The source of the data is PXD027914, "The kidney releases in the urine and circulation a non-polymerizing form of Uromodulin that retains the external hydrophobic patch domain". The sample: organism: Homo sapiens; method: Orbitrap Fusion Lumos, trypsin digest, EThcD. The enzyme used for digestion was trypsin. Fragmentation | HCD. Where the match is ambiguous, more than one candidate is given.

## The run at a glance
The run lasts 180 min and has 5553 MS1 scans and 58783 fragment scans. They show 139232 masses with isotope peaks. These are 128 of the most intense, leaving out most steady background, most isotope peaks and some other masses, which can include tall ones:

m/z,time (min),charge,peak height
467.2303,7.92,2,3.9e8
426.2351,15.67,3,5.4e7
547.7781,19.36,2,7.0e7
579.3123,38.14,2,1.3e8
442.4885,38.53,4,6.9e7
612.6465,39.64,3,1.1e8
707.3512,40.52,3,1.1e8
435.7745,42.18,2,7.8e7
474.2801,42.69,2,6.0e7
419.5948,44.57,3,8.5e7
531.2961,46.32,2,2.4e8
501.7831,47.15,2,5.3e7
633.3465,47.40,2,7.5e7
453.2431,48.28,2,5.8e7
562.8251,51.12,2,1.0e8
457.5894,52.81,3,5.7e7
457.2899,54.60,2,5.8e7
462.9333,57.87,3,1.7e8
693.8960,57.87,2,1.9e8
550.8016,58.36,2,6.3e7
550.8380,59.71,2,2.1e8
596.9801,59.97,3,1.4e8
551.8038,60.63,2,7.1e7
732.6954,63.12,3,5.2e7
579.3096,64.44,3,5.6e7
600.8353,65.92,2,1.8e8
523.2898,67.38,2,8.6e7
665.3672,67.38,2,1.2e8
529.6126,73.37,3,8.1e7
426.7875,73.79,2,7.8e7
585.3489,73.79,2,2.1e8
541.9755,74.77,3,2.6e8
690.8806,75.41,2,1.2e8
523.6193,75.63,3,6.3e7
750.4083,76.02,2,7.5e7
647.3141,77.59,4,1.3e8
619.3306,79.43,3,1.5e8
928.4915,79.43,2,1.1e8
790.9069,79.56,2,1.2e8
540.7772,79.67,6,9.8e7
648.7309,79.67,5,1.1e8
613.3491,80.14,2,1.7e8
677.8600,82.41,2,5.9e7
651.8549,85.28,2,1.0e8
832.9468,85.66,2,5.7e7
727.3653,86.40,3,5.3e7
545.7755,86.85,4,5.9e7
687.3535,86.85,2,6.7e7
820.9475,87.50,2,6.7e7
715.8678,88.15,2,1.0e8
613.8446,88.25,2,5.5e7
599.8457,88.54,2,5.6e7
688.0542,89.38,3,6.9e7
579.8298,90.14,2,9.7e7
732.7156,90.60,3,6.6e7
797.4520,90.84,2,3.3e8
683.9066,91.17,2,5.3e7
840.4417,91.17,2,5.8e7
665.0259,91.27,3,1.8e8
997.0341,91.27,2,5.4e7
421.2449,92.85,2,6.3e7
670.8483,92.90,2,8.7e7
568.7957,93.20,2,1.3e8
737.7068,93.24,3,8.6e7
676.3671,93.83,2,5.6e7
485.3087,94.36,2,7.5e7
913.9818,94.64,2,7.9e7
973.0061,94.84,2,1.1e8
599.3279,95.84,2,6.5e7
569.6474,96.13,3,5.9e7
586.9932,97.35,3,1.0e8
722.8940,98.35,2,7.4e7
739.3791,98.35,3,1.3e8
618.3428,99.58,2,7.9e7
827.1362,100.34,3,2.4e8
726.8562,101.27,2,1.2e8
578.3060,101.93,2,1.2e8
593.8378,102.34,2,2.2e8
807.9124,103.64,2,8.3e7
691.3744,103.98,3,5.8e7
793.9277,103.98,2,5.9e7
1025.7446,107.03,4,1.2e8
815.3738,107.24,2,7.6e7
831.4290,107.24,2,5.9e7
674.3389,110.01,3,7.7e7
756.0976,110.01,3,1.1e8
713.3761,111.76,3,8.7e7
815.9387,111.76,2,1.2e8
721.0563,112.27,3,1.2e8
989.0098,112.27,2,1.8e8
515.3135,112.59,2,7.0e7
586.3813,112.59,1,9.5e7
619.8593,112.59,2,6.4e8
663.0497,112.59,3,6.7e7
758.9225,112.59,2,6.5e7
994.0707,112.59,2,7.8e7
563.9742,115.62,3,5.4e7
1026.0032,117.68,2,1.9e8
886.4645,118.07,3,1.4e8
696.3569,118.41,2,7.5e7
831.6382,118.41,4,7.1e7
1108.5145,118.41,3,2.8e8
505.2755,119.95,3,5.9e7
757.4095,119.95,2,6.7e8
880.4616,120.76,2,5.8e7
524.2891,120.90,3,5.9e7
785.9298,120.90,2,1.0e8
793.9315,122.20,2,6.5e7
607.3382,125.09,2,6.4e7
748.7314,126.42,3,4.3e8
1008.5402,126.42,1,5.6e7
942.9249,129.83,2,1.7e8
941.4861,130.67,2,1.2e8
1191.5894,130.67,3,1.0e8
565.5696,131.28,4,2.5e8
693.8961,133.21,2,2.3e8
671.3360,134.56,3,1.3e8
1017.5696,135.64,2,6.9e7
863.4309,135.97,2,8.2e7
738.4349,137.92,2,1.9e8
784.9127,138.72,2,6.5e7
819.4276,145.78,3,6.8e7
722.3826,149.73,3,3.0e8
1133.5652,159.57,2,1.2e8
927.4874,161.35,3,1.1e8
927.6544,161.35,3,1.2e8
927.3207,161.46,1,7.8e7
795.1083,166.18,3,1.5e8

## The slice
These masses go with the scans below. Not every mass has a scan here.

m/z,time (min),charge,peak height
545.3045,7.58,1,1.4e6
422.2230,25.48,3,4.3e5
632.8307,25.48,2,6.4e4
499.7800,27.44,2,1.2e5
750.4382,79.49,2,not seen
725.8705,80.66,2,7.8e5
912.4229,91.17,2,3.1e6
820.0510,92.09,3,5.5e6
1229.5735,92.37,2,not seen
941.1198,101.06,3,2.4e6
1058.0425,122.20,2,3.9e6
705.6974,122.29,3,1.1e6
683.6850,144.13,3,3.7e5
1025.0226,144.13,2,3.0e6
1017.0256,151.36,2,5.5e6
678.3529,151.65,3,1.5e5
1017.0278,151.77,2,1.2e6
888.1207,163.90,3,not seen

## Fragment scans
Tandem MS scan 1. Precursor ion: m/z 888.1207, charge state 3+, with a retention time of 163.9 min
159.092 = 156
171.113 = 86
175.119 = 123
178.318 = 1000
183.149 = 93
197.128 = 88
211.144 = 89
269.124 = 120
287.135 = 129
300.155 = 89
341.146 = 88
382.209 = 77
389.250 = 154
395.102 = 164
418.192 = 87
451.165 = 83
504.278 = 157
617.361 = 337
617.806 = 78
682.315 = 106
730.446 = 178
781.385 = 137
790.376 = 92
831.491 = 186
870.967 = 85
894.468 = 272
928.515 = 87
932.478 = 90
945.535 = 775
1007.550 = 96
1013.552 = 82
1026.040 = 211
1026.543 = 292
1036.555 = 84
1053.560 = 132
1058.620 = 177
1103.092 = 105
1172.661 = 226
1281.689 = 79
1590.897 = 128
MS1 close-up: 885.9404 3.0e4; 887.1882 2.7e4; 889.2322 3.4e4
Proposed peptide: STQTMQLLEQDSQNINTILDTIR [99%]
Interpreted peaks: y1 at 175.119 | y3 at 389.250 | y4 at 504.278 | y5 at 617.361 | y6 at 730.446 | y7 at 831.491 | y8 at 945.535 | y9 at 1058.620 | y10 at 1172.661 | b4 at 418.192 | b7 at 790.376 | y8-NH3 at 928.515

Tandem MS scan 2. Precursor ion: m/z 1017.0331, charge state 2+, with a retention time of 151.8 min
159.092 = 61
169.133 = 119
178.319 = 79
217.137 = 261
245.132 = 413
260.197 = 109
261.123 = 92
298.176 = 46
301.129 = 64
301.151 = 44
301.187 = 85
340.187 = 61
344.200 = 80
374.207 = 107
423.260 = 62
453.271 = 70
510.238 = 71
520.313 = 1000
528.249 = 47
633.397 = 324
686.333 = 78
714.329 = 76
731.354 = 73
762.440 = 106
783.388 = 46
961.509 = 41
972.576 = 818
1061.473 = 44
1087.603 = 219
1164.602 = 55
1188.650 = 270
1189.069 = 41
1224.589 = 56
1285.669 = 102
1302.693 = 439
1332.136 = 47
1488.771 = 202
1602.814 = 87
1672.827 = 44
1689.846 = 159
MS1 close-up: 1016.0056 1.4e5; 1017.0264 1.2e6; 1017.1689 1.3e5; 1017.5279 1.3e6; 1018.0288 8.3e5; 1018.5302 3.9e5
Proposed peptide: LMVSNWNTDPLELPYLK [90%]
Interpreted peaks: y2 at 260.197 | y3 at 423.260 | y4 at 520.313 | y5 at 633.397 | y6 at 762.440 | y8 at 972.576 | y9 at 1087.603 | y10 at 1188.650 | y11 at 1302.693 | y12 at 1488.771 | y13 at 1602.814 | y14 at 1689.846 | b2 at 245.132 | b3 at 344.200 | b6 at 731.354 | b9 at 1061.473 | y11-NH3 at 1285.669 | y14-NH3 at 1672.827 | b5-NH3 at 528.249 | b6-NH3 at 714.329 | a2 at 217.137 | int PY at 261.123 | int NW at 301.129 | int VSN at 301.151 | int PLE at 340.187 | int LPY at 374.207 | int PLEL at 453.271 | W immonium at 159.092

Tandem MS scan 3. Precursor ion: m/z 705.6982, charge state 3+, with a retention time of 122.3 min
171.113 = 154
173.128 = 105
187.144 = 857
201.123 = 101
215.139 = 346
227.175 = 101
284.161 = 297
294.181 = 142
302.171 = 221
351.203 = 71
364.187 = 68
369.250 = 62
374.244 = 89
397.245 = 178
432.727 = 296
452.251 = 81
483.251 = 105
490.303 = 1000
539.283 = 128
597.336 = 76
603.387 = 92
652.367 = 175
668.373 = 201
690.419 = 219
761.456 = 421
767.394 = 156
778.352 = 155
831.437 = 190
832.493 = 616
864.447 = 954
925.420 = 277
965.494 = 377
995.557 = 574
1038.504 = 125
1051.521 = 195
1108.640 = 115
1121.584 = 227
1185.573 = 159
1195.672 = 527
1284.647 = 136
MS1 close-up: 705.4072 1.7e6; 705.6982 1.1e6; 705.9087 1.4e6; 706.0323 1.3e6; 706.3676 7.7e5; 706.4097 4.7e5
Proposed peptide: VALGGAQAYYGVTPDLSTFGK [99%]
Interpreted peaks: y3 at 351.203 | y4 at 452.251 | y5 at 539.283 | y6 at 652.367 | y7 at 767.394 | y8 at 864.447 | y8^2+ at 432.727 | y9 at 965.494 | y9^2+ at 483.251 | y11 at 1121.584 | y12 at 1284.647 | b2 at 171.113 | b7 at 597.336 | b8 at 668.373 | b9 at 831.437 | b11 at 1051.521
Likely also present: TISLYAASIPVFK, charge 2, m/z 705.41; its peaks: b2 at 215.139 | y2 at 294.181 | b3 at 302.171 | y4 at 490.303 | y5 at 603.387 | y6 at 690.419 | y7 at 761.456 | y8 at 832.493 | y9 at 995.557 | y10 at 1108.640 | y11 at 1195.672

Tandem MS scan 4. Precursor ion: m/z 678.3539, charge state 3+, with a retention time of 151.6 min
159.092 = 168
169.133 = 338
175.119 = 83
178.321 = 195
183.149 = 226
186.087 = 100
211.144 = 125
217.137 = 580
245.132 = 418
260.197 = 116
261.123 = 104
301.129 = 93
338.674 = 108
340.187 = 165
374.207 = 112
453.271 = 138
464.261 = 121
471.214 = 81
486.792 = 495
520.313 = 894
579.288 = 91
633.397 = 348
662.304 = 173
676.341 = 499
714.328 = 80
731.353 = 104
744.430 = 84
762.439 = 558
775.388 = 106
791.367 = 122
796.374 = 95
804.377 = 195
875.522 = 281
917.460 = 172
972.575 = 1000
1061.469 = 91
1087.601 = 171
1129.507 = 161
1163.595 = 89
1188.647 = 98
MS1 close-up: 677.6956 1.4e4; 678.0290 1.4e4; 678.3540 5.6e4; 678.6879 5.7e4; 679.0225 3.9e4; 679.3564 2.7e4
The same neutral mass as scan 2, in a different charge state and at about the same time. The peaks in common include that scan's b9, y2, y4, y5, y6, y8, y9 and y10.
Proposed peptide: LMVSNWNTDPLELPYLK [99%]
Interpreted peaks: y2 at 260.197 | y4 at 520.313 | y5 at 633.397 | y6 at 762.439 | y7 at 875.522 | y8 at 972.575 | y8^2+ at 486.792 | y9 at 1087.601 | y10 at 1188.647 | b2 at 245.132 | b6 at 731.353 | b9 at 1061.469 | y6-H2O at 744.430 | b6-NH3 at 714.328 | a2 at 217.137 | int PL-CO at 183.149 | int PL at 211.144 | int PY at 261.123 | int NW at 301.129 | int PLE at 340.187 | int LPY at 374.207 | int PLEL at 453.271 | W immonium at 159.092

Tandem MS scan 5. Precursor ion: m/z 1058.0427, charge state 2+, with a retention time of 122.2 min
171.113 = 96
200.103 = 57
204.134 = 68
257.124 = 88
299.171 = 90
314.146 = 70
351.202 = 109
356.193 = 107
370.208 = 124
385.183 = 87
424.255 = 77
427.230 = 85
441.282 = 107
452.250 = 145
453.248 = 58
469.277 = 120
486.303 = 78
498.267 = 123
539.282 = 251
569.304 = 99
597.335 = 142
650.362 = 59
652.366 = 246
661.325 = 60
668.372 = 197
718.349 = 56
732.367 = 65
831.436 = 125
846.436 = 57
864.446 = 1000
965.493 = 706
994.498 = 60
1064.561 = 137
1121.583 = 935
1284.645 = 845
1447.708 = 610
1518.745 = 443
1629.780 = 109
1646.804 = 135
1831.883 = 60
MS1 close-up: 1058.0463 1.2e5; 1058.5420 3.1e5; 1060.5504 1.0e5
Same neutral mass as scan 3, in a different charge state and at about the same time. The peaks in common include scan 3's y3, y4, y5, y6, y8, y9, y11 and y12.
Proposed peptide: VALGGAQAYYGVTPDLSTFGK [99%]
Interpreted peaks: y2 at 204.134 | y3 at 351.202 | y4 at 452.250 | y5 at 539.282 | y6 at 652.366 | y8 at 864.446 | y9 at 965.493 | y10 at 1064.561 | y11 at 1121.583 | y12 at 1284.645 | y13 at 1447.708 | y14 at 1518.745 | y15 at 1646.804 | y18 at 1831.883 | b2 at 171.113 | b6 at 469.277 | b7 at 597.335 | b8 at 668.372 | b9 at 831.436 | b10 at 994.498 | y8-H2O at 846.436 | y15-NH3 at 1629.780 | b8-H2O at 650.362 | a6 at 441.282 | int AQ at 200.103 | int GAQ at 257.124 | int ALGG at 299.171 | int GGAQ at 314.146

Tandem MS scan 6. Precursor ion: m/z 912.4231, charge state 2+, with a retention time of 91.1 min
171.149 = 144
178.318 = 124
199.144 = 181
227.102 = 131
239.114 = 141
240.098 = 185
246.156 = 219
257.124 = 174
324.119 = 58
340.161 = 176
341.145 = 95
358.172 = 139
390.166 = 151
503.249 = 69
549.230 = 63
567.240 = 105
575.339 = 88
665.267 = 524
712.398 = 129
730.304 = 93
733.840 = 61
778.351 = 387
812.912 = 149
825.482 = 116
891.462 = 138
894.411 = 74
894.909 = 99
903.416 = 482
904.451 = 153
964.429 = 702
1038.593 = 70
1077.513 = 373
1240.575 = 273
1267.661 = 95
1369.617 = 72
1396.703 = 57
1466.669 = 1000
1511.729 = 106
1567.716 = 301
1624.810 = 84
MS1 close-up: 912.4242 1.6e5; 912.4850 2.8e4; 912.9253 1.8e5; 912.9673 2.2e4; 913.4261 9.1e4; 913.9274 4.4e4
Proposed peptide: QQTPEYLWIGC(+57.02)SDAR [99%]
Interpreted peaks: y2 at 246.156 | y6 at 665.267 | y7 at 778.351 | y8 at 964.429 | y9 at 1077.513 | y10 at 1240.575 | y11 at 1369.617 | y12 at 1466.669 | y12^2+ at 733.840 | y13 at 1567.716 | b2 at 257.124 | b3 at 358.172 | b2-H2O at 239.114 | b2-NH3 at 240.098 | b3-H2O at 340.161 | b3-NH3 at 341.145 | b5-NH3 at 567.240 | b6-NH3 at 730.304 | precursor-H2O^2+ at 903.416 | int PE at 227.102 | int PEY at 390.166 | int PEYL at 503.249

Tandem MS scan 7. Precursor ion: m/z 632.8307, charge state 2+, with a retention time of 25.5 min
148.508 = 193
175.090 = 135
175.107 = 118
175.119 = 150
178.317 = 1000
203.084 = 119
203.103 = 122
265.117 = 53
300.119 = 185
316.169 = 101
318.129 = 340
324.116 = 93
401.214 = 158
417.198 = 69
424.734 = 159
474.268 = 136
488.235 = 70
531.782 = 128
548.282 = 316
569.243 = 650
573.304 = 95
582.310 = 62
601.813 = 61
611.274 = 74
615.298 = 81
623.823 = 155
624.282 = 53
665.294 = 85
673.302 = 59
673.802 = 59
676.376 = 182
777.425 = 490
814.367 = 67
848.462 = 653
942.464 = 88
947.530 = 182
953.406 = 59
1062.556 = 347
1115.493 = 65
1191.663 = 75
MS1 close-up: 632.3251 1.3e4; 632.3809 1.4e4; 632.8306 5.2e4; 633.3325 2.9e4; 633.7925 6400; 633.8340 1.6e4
Proposed peptide: TTDVATKFPER [99%]
Interpreted peaks: y1 at 175.119 | y3 at 401.214 | y4 at 548.282 | y5 at 676.376 | y6 at 777.425 | y7 at 848.462 | y7^2+ at 424.734 | y8 at 947.530 | y8^2+ at 474.268 | y9 at 1062.556 | y9^2+ at 531.782 | y10^2+ at 582.310 | b2 at 203.103 | b3 at 318.129 | b4 at 417.198 | b5 at 488.235 | y10-H2O^2+ at 573.304 | b3-H2O at 300.119 | a2 at 175.107 | precursor-H2O^2+ at 623.823

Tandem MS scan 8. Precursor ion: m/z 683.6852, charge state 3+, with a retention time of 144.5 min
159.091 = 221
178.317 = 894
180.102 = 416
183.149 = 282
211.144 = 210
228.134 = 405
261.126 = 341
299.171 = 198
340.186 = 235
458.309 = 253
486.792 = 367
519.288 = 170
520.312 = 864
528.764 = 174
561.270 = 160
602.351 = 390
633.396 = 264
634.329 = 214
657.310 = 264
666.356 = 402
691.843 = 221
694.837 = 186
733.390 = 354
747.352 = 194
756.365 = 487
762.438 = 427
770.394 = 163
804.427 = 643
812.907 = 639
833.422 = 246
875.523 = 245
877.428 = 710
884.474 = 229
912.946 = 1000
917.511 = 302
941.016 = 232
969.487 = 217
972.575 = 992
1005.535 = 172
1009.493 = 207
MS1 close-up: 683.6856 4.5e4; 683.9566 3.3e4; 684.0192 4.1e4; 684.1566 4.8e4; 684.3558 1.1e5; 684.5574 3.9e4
Compared with scan 2, this peptide measures about 15.98 Da heavier. Recurring here: scan 2's y4, y5, y6 and y8. Moved by the same mass: that scan's b6 to 747.352.
Proposed peptide: LM(+15.99)VSNWNTDPLELPYLK [99%]
Interpreted peaks: y4 at 520.312 | y5 at 633.396 | y6 at 762.438 | y7 at 875.523 | y8 at 972.575 | y8^2+ at 486.792 | b2 at 261.126 | b5 at 561.270 | b6 at 747.352 | int PLE at 340.186 | W immonium at 159.091

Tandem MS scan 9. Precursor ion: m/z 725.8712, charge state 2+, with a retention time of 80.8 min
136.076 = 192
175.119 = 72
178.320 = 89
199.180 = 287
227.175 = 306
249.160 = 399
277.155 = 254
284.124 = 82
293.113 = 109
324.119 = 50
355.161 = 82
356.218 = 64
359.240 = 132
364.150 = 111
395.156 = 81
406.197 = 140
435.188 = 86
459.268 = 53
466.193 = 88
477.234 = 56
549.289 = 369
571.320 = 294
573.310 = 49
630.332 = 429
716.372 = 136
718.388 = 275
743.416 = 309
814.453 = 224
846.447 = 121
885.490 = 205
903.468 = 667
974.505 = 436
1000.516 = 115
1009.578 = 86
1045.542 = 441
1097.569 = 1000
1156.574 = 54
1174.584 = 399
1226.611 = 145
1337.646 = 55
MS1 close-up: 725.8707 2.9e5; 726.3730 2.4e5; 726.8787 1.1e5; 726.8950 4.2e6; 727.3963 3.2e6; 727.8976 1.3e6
Proposed peptide: IYEAAGQFPDALR [99%]
Interpreted peaks: y1 at 175.119 | y3 at 359.240 | y5 at 571.320 | y6 at 718.388 | y7 at 846.447 | y8 at 903.468 | y9 at 974.505 | y10 at 1045.542 | y11 at 1174.584 | y12 at 1337.646 | b2 at 277.155 | b3 at 406.197 | b4 at 477.234 | y11-H2O at 1156.574 | a2 at 249.160 | int PDA at 284.124 | int YE at 293.113 | int YEA at 364.150 | int YEAA at 435.188 | Y immonium at 136.076

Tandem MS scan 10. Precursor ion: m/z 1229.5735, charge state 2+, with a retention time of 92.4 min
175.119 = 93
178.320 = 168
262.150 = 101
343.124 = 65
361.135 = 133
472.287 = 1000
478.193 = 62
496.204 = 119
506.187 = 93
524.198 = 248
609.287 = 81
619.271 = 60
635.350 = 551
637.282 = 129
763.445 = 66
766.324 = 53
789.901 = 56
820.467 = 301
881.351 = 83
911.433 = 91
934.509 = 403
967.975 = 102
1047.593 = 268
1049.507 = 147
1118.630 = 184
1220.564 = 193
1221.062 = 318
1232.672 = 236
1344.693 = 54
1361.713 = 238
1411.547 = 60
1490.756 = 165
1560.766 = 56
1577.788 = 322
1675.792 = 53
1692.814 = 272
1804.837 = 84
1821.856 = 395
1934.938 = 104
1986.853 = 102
Proposed peptide: GSTDYIEDSEENALNGKYPLSR [99%]
Interpreted peaks: y1 at 175.119 | y2 at 262.150 | y4 at 472.287 | y5 at 635.350 | y6 at 763.445 | y7 at 820.467 | y8 at 934.509 | y9 at 1047.593 | y10 at 1118.630 | y11 at 1232.672 | y12 at 1361.713 | y13 at 1490.756 | y14 at 1577.788 | y15 at 1692.814 | y16 at 1821.856 | y16^2+ at 911.433 | y17 at 1934.938 | y17^2+ at 967.975 | y18^2+ at 1049.507 | b4 at 361.135 | b5 at 524.198 | b6 at 637.282 | b7 at 766.324 | b8 at 881.351 | b13 at 1411.547 | b18 at 1986.853 | y12-NH3 at 1344.693 | y14-NH3 at 1560.766 | y15-NH3 at 1675.792 | y16-NH3 at 1804.837 | b4-H2O at 343.124 | b5-H2O at 506.187 | b6-H2O at 619.271 | a5 at 496.204 | a6 at 609.287 | precursor-H2O^2+ at 1220.564 | precursor-NH3^2+ at 1221.062

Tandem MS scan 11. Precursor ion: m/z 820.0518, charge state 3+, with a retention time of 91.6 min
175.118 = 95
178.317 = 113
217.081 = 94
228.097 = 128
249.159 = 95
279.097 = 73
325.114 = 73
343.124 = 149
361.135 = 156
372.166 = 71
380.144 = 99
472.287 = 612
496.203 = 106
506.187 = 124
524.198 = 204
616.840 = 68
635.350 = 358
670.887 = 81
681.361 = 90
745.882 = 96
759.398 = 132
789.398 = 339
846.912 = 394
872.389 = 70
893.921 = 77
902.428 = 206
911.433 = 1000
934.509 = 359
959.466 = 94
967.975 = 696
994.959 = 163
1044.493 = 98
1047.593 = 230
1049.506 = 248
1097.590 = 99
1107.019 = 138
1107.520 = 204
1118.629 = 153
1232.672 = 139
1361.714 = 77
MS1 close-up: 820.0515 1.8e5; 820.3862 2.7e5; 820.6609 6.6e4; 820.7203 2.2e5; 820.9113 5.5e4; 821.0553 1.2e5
Same neutral mass as scan 10, at another charge. The peaks in common include that scan's y8, y9, y10, y11, y12, y16^2+, y17^2+ and y18^2+.
Proposed peptide: GSTDYIEDSEENALNGKYPLSR [99%]
Interpreted peaks: y1 at 175.118 | y4 at 472.287 | y5 at 635.350 | y8 at 934.509 | y9 at 1047.593 | y10 at 1118.629 | y11 at 1232.672 | y11^2+ at 616.840 | y12 at 1361.714 | y12^2+ at 681.361 | y13^2+ at 745.882 | y14^2+ at 789.398 | y15^2+ at 846.912 | y16^2+ at 911.433 | y17^2+ at 967.975 | y18^2+ at 1049.506 | y19^2+ at 1107.019 | b4 at 361.135 | b5 at 524.198 | y16-H2O^2+ at 902.428 | y17-NH3^2+ at 959.466 | b3-H2O at 228.097 | b4-H2O at 343.124 | b5-H2O at 506.187 | a5 at 496.203 | int TD at 217.081 | int DY at 279.097 | int TDY at 380.144 | y19^2+ M+1 at 1107.520

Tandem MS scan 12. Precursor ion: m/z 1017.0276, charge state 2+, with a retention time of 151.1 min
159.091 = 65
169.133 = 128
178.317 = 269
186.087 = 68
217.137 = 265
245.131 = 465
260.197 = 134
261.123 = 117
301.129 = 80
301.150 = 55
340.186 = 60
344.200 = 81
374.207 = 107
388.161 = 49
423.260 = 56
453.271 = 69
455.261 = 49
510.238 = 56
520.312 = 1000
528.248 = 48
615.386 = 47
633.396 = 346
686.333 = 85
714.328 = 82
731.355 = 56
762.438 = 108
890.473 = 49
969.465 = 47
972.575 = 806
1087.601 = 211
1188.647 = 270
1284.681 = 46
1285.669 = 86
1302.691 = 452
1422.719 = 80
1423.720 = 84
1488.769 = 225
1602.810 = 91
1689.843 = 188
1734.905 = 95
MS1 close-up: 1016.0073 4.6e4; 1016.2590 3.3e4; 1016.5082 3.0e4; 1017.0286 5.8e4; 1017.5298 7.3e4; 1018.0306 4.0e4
Same neutral mass as scan 4, at another charge and at about the same time. Shared peaks include scan 4's b6, y2, y4, y5, y6, y8, y9 and y10.
Proposed peptide: LMVSNWNTDPLELPYLK [99%]
Interpreted peaks: y2 at 260.197 | y3 at 423.260 | y4 at 520.312 | y5 at 633.396 | y6 at 762.438 | y8 at 972.575 | y9 at 1087.601 | y10 at 1188.647 | y11 at 1302.691 | y12 at 1488.769 | y13 at 1602.810 | y14 at 1689.843 | b2 at 245.131 | b3 at 344.200 | b6 at 731.355 | y11-H2O at 1284.681 | y11-NH3 at 1285.669 | b5-NH3 at 528.248 | b6-NH3 at 714.328 | a2 at 217.137 | int PY at 261.123 | int NW at 301.129 | int VSN at 301.150 | int PLE at 340.186 | int LPY at 374.207 | int SNW at 388.161 | int PLEL at 453.271 | W immonium at 159.091

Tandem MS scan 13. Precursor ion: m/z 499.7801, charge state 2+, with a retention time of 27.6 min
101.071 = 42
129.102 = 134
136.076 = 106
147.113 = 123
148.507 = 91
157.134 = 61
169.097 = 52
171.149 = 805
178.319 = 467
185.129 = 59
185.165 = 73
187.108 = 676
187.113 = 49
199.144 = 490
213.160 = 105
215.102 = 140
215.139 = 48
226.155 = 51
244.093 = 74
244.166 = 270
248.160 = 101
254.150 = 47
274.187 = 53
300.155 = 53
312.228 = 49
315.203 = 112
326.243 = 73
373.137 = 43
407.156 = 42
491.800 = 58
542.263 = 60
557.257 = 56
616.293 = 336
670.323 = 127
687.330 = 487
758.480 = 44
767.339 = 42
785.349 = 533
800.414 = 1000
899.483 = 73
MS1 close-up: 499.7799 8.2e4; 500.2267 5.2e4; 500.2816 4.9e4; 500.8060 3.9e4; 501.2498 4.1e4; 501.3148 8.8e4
Proposed peptide: VVLAN(+0.98)GEAPK [95%]
Interpreted peaks: y1 at 147.113 | y2 at 244.166 | y3 at 315.203 | y6 at 616.293 | y7 at 687.330 | y8 at 800.414 | y9 at 899.483 | b2 at 199.144 | b3 at 312.228 | y1-H2O at 129.102 | y2-H2O at 226.155 | a2 at 171.149 | int LA-CO at 157.134 | int AP at 169.097 | int LA at 185.129 | int VL-CO at 185.165 | int VL at 213.160 | int AN(+0.98)G at 244.093 | int LAN(+0.98) at 300.155 | int AN(+0.98)GE at 373.137

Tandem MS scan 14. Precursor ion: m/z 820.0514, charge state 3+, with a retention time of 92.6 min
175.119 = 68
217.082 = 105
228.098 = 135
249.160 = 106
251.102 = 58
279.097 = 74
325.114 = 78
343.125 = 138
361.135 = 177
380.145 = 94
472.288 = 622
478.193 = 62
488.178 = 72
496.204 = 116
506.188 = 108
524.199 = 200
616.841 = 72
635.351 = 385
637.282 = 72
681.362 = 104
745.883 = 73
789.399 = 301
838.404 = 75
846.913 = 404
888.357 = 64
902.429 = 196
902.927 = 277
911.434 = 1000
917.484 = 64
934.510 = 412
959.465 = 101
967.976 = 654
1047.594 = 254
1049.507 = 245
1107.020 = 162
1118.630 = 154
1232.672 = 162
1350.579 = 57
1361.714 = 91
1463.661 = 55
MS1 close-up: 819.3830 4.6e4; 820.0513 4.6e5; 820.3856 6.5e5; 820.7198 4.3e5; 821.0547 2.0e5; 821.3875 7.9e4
Same neutral mass as scan 10, at another charge and at about the same time. The peaks in common include that scan's y8, y9, y10, y11, y12, y16^2+, y17^2+ and y18^2+.
Proposed peptide: GSTDYIEDSEENALNGKYPLSR [99%]
Interpreted peaks: y1 at 175.119 | y4 at 472.288 | y5 at 635.351 | y8 at 934.510 | y9 at 1047.594 | y10 at 1118.630 | y11 at 1232.672 | y11^2+ at 616.841 | y12 at 1361.714 | y12^2+ at 681.362 | y13^2+ at 745.883 | y14^2+ at 789.399 | y15^2+ at 846.913 | y16^2+ at 911.434 | y17^2+ at 967.976 | y18^2+ at 1049.507 | y19^2+ at 1107.020 | b4 at 361.135 | b5 at 524.199 | b6 at 637.282 | y8-NH3 at 917.484 | y15-NH3^2+ at 838.404 | y16-H2O^2+ at 902.429 | y16-NH3^2+ at 902.927 | y17-NH3^2+ at 959.465 | b3-H2O at 228.098 | b4-H2O at 343.125 | b5-H2O at 506.188 | a5 at 496.204 | int TD at 217.082 | int DY-CO at 251.102 | int DY at 279.097 | int TDY at 380.145

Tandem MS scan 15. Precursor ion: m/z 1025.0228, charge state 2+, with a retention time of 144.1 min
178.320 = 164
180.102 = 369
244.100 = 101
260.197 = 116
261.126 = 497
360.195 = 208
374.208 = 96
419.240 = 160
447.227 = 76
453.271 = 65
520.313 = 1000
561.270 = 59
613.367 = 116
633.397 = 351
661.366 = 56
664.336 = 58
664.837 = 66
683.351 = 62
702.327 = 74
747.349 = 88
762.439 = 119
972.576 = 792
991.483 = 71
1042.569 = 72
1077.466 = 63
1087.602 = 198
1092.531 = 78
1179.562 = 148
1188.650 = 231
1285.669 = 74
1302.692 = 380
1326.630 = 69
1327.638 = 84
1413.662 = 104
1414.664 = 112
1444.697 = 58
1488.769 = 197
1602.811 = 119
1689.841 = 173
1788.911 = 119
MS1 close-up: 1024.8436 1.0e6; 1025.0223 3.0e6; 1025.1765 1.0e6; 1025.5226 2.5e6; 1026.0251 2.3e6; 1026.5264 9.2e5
Same neutral mass as scan 8, at another charge and at about the same time. Shared peaks include that scan's b2, b5, b6, y4, y5, y6 and y8.
Proposed peptide: LM(+15.99)VSNWNTDPLELPYLK [99%]
Interpreted peaks: y2 at 260.197 | y4 at 520.313 | y5 at 633.397 | y6 at 762.439 | y8 at 972.576 | y9 at 1087.602 | y10 at 1188.650 | y11 at 1302.692 | y12 at 1488.769 | y13 at 1602.811 | y14 at 1689.841 | y15 at 1788.911 | b2 at 261.126 | b3 at 360.195 | b4 at 447.227 | b5 at 561.270 | b6 at 747.349 | b9 at 1077.466 | y11-NH3 at 1285.669 | b6-CH4SO at 683.351 | int LPY at 374.208 | int PLEL at 453.271

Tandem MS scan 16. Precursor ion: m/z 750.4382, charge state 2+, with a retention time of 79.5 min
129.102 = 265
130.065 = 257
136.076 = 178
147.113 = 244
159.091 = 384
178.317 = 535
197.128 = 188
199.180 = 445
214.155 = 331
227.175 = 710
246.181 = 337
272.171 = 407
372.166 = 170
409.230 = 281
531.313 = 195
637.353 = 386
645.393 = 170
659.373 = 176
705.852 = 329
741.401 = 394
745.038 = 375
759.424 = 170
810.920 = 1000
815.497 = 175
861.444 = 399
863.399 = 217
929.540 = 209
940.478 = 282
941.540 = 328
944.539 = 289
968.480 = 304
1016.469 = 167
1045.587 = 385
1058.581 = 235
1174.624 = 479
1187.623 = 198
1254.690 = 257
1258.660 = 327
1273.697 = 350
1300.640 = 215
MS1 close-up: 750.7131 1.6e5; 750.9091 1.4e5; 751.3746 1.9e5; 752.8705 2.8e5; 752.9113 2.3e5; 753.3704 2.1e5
Proposed peptide: LLVETGKLDLGDVK [99%]
Interpreted peaks: y1 at 147.113 | y2 at 246.181 | y5 at 531.313 | y7 at 759.424 | y9 at 944.539 | y10 at 1045.587 | y11 at 1174.624 | y12 at 1273.697 | y12^2+ at 637.353 | b2 at 227.175 | b12 at 1254.690 | y1-H2O at 129.102 | a2 at 199.180

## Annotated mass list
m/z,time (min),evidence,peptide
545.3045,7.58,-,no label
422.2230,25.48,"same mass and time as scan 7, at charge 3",TTDVATKFPER
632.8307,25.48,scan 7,TTDVATKFPER
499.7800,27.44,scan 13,VVLAN(+0.98)GEAPK
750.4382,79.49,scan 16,LLVETGKLDLGDVK
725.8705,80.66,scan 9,IYEAAGQFPDALR
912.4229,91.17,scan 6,QQTPEYLWIGC(+57.02)SDAR
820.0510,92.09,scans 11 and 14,GSTDYIEDSEENALNGKYPLSR
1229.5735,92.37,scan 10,GSTDYIEDSEENALNGKYPLSR
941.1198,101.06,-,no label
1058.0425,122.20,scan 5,VALGGAQAYYGVTPDLSTFGK
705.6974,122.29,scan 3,VALGGAQAYYGVTPDLSTFGK
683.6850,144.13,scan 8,LM(+15.99)VSNWNTDPLELPYLK
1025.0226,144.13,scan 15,LM(+15.99)VSNWNTDPLELPYLK
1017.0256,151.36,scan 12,LMVSNWNTDPLELPYLK
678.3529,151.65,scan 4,LMVSNWNTDPLELPYLK
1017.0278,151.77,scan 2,LMVSNWNTDPLELPYLK
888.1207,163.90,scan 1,STQTMQLLEQDSQNINTILDTIR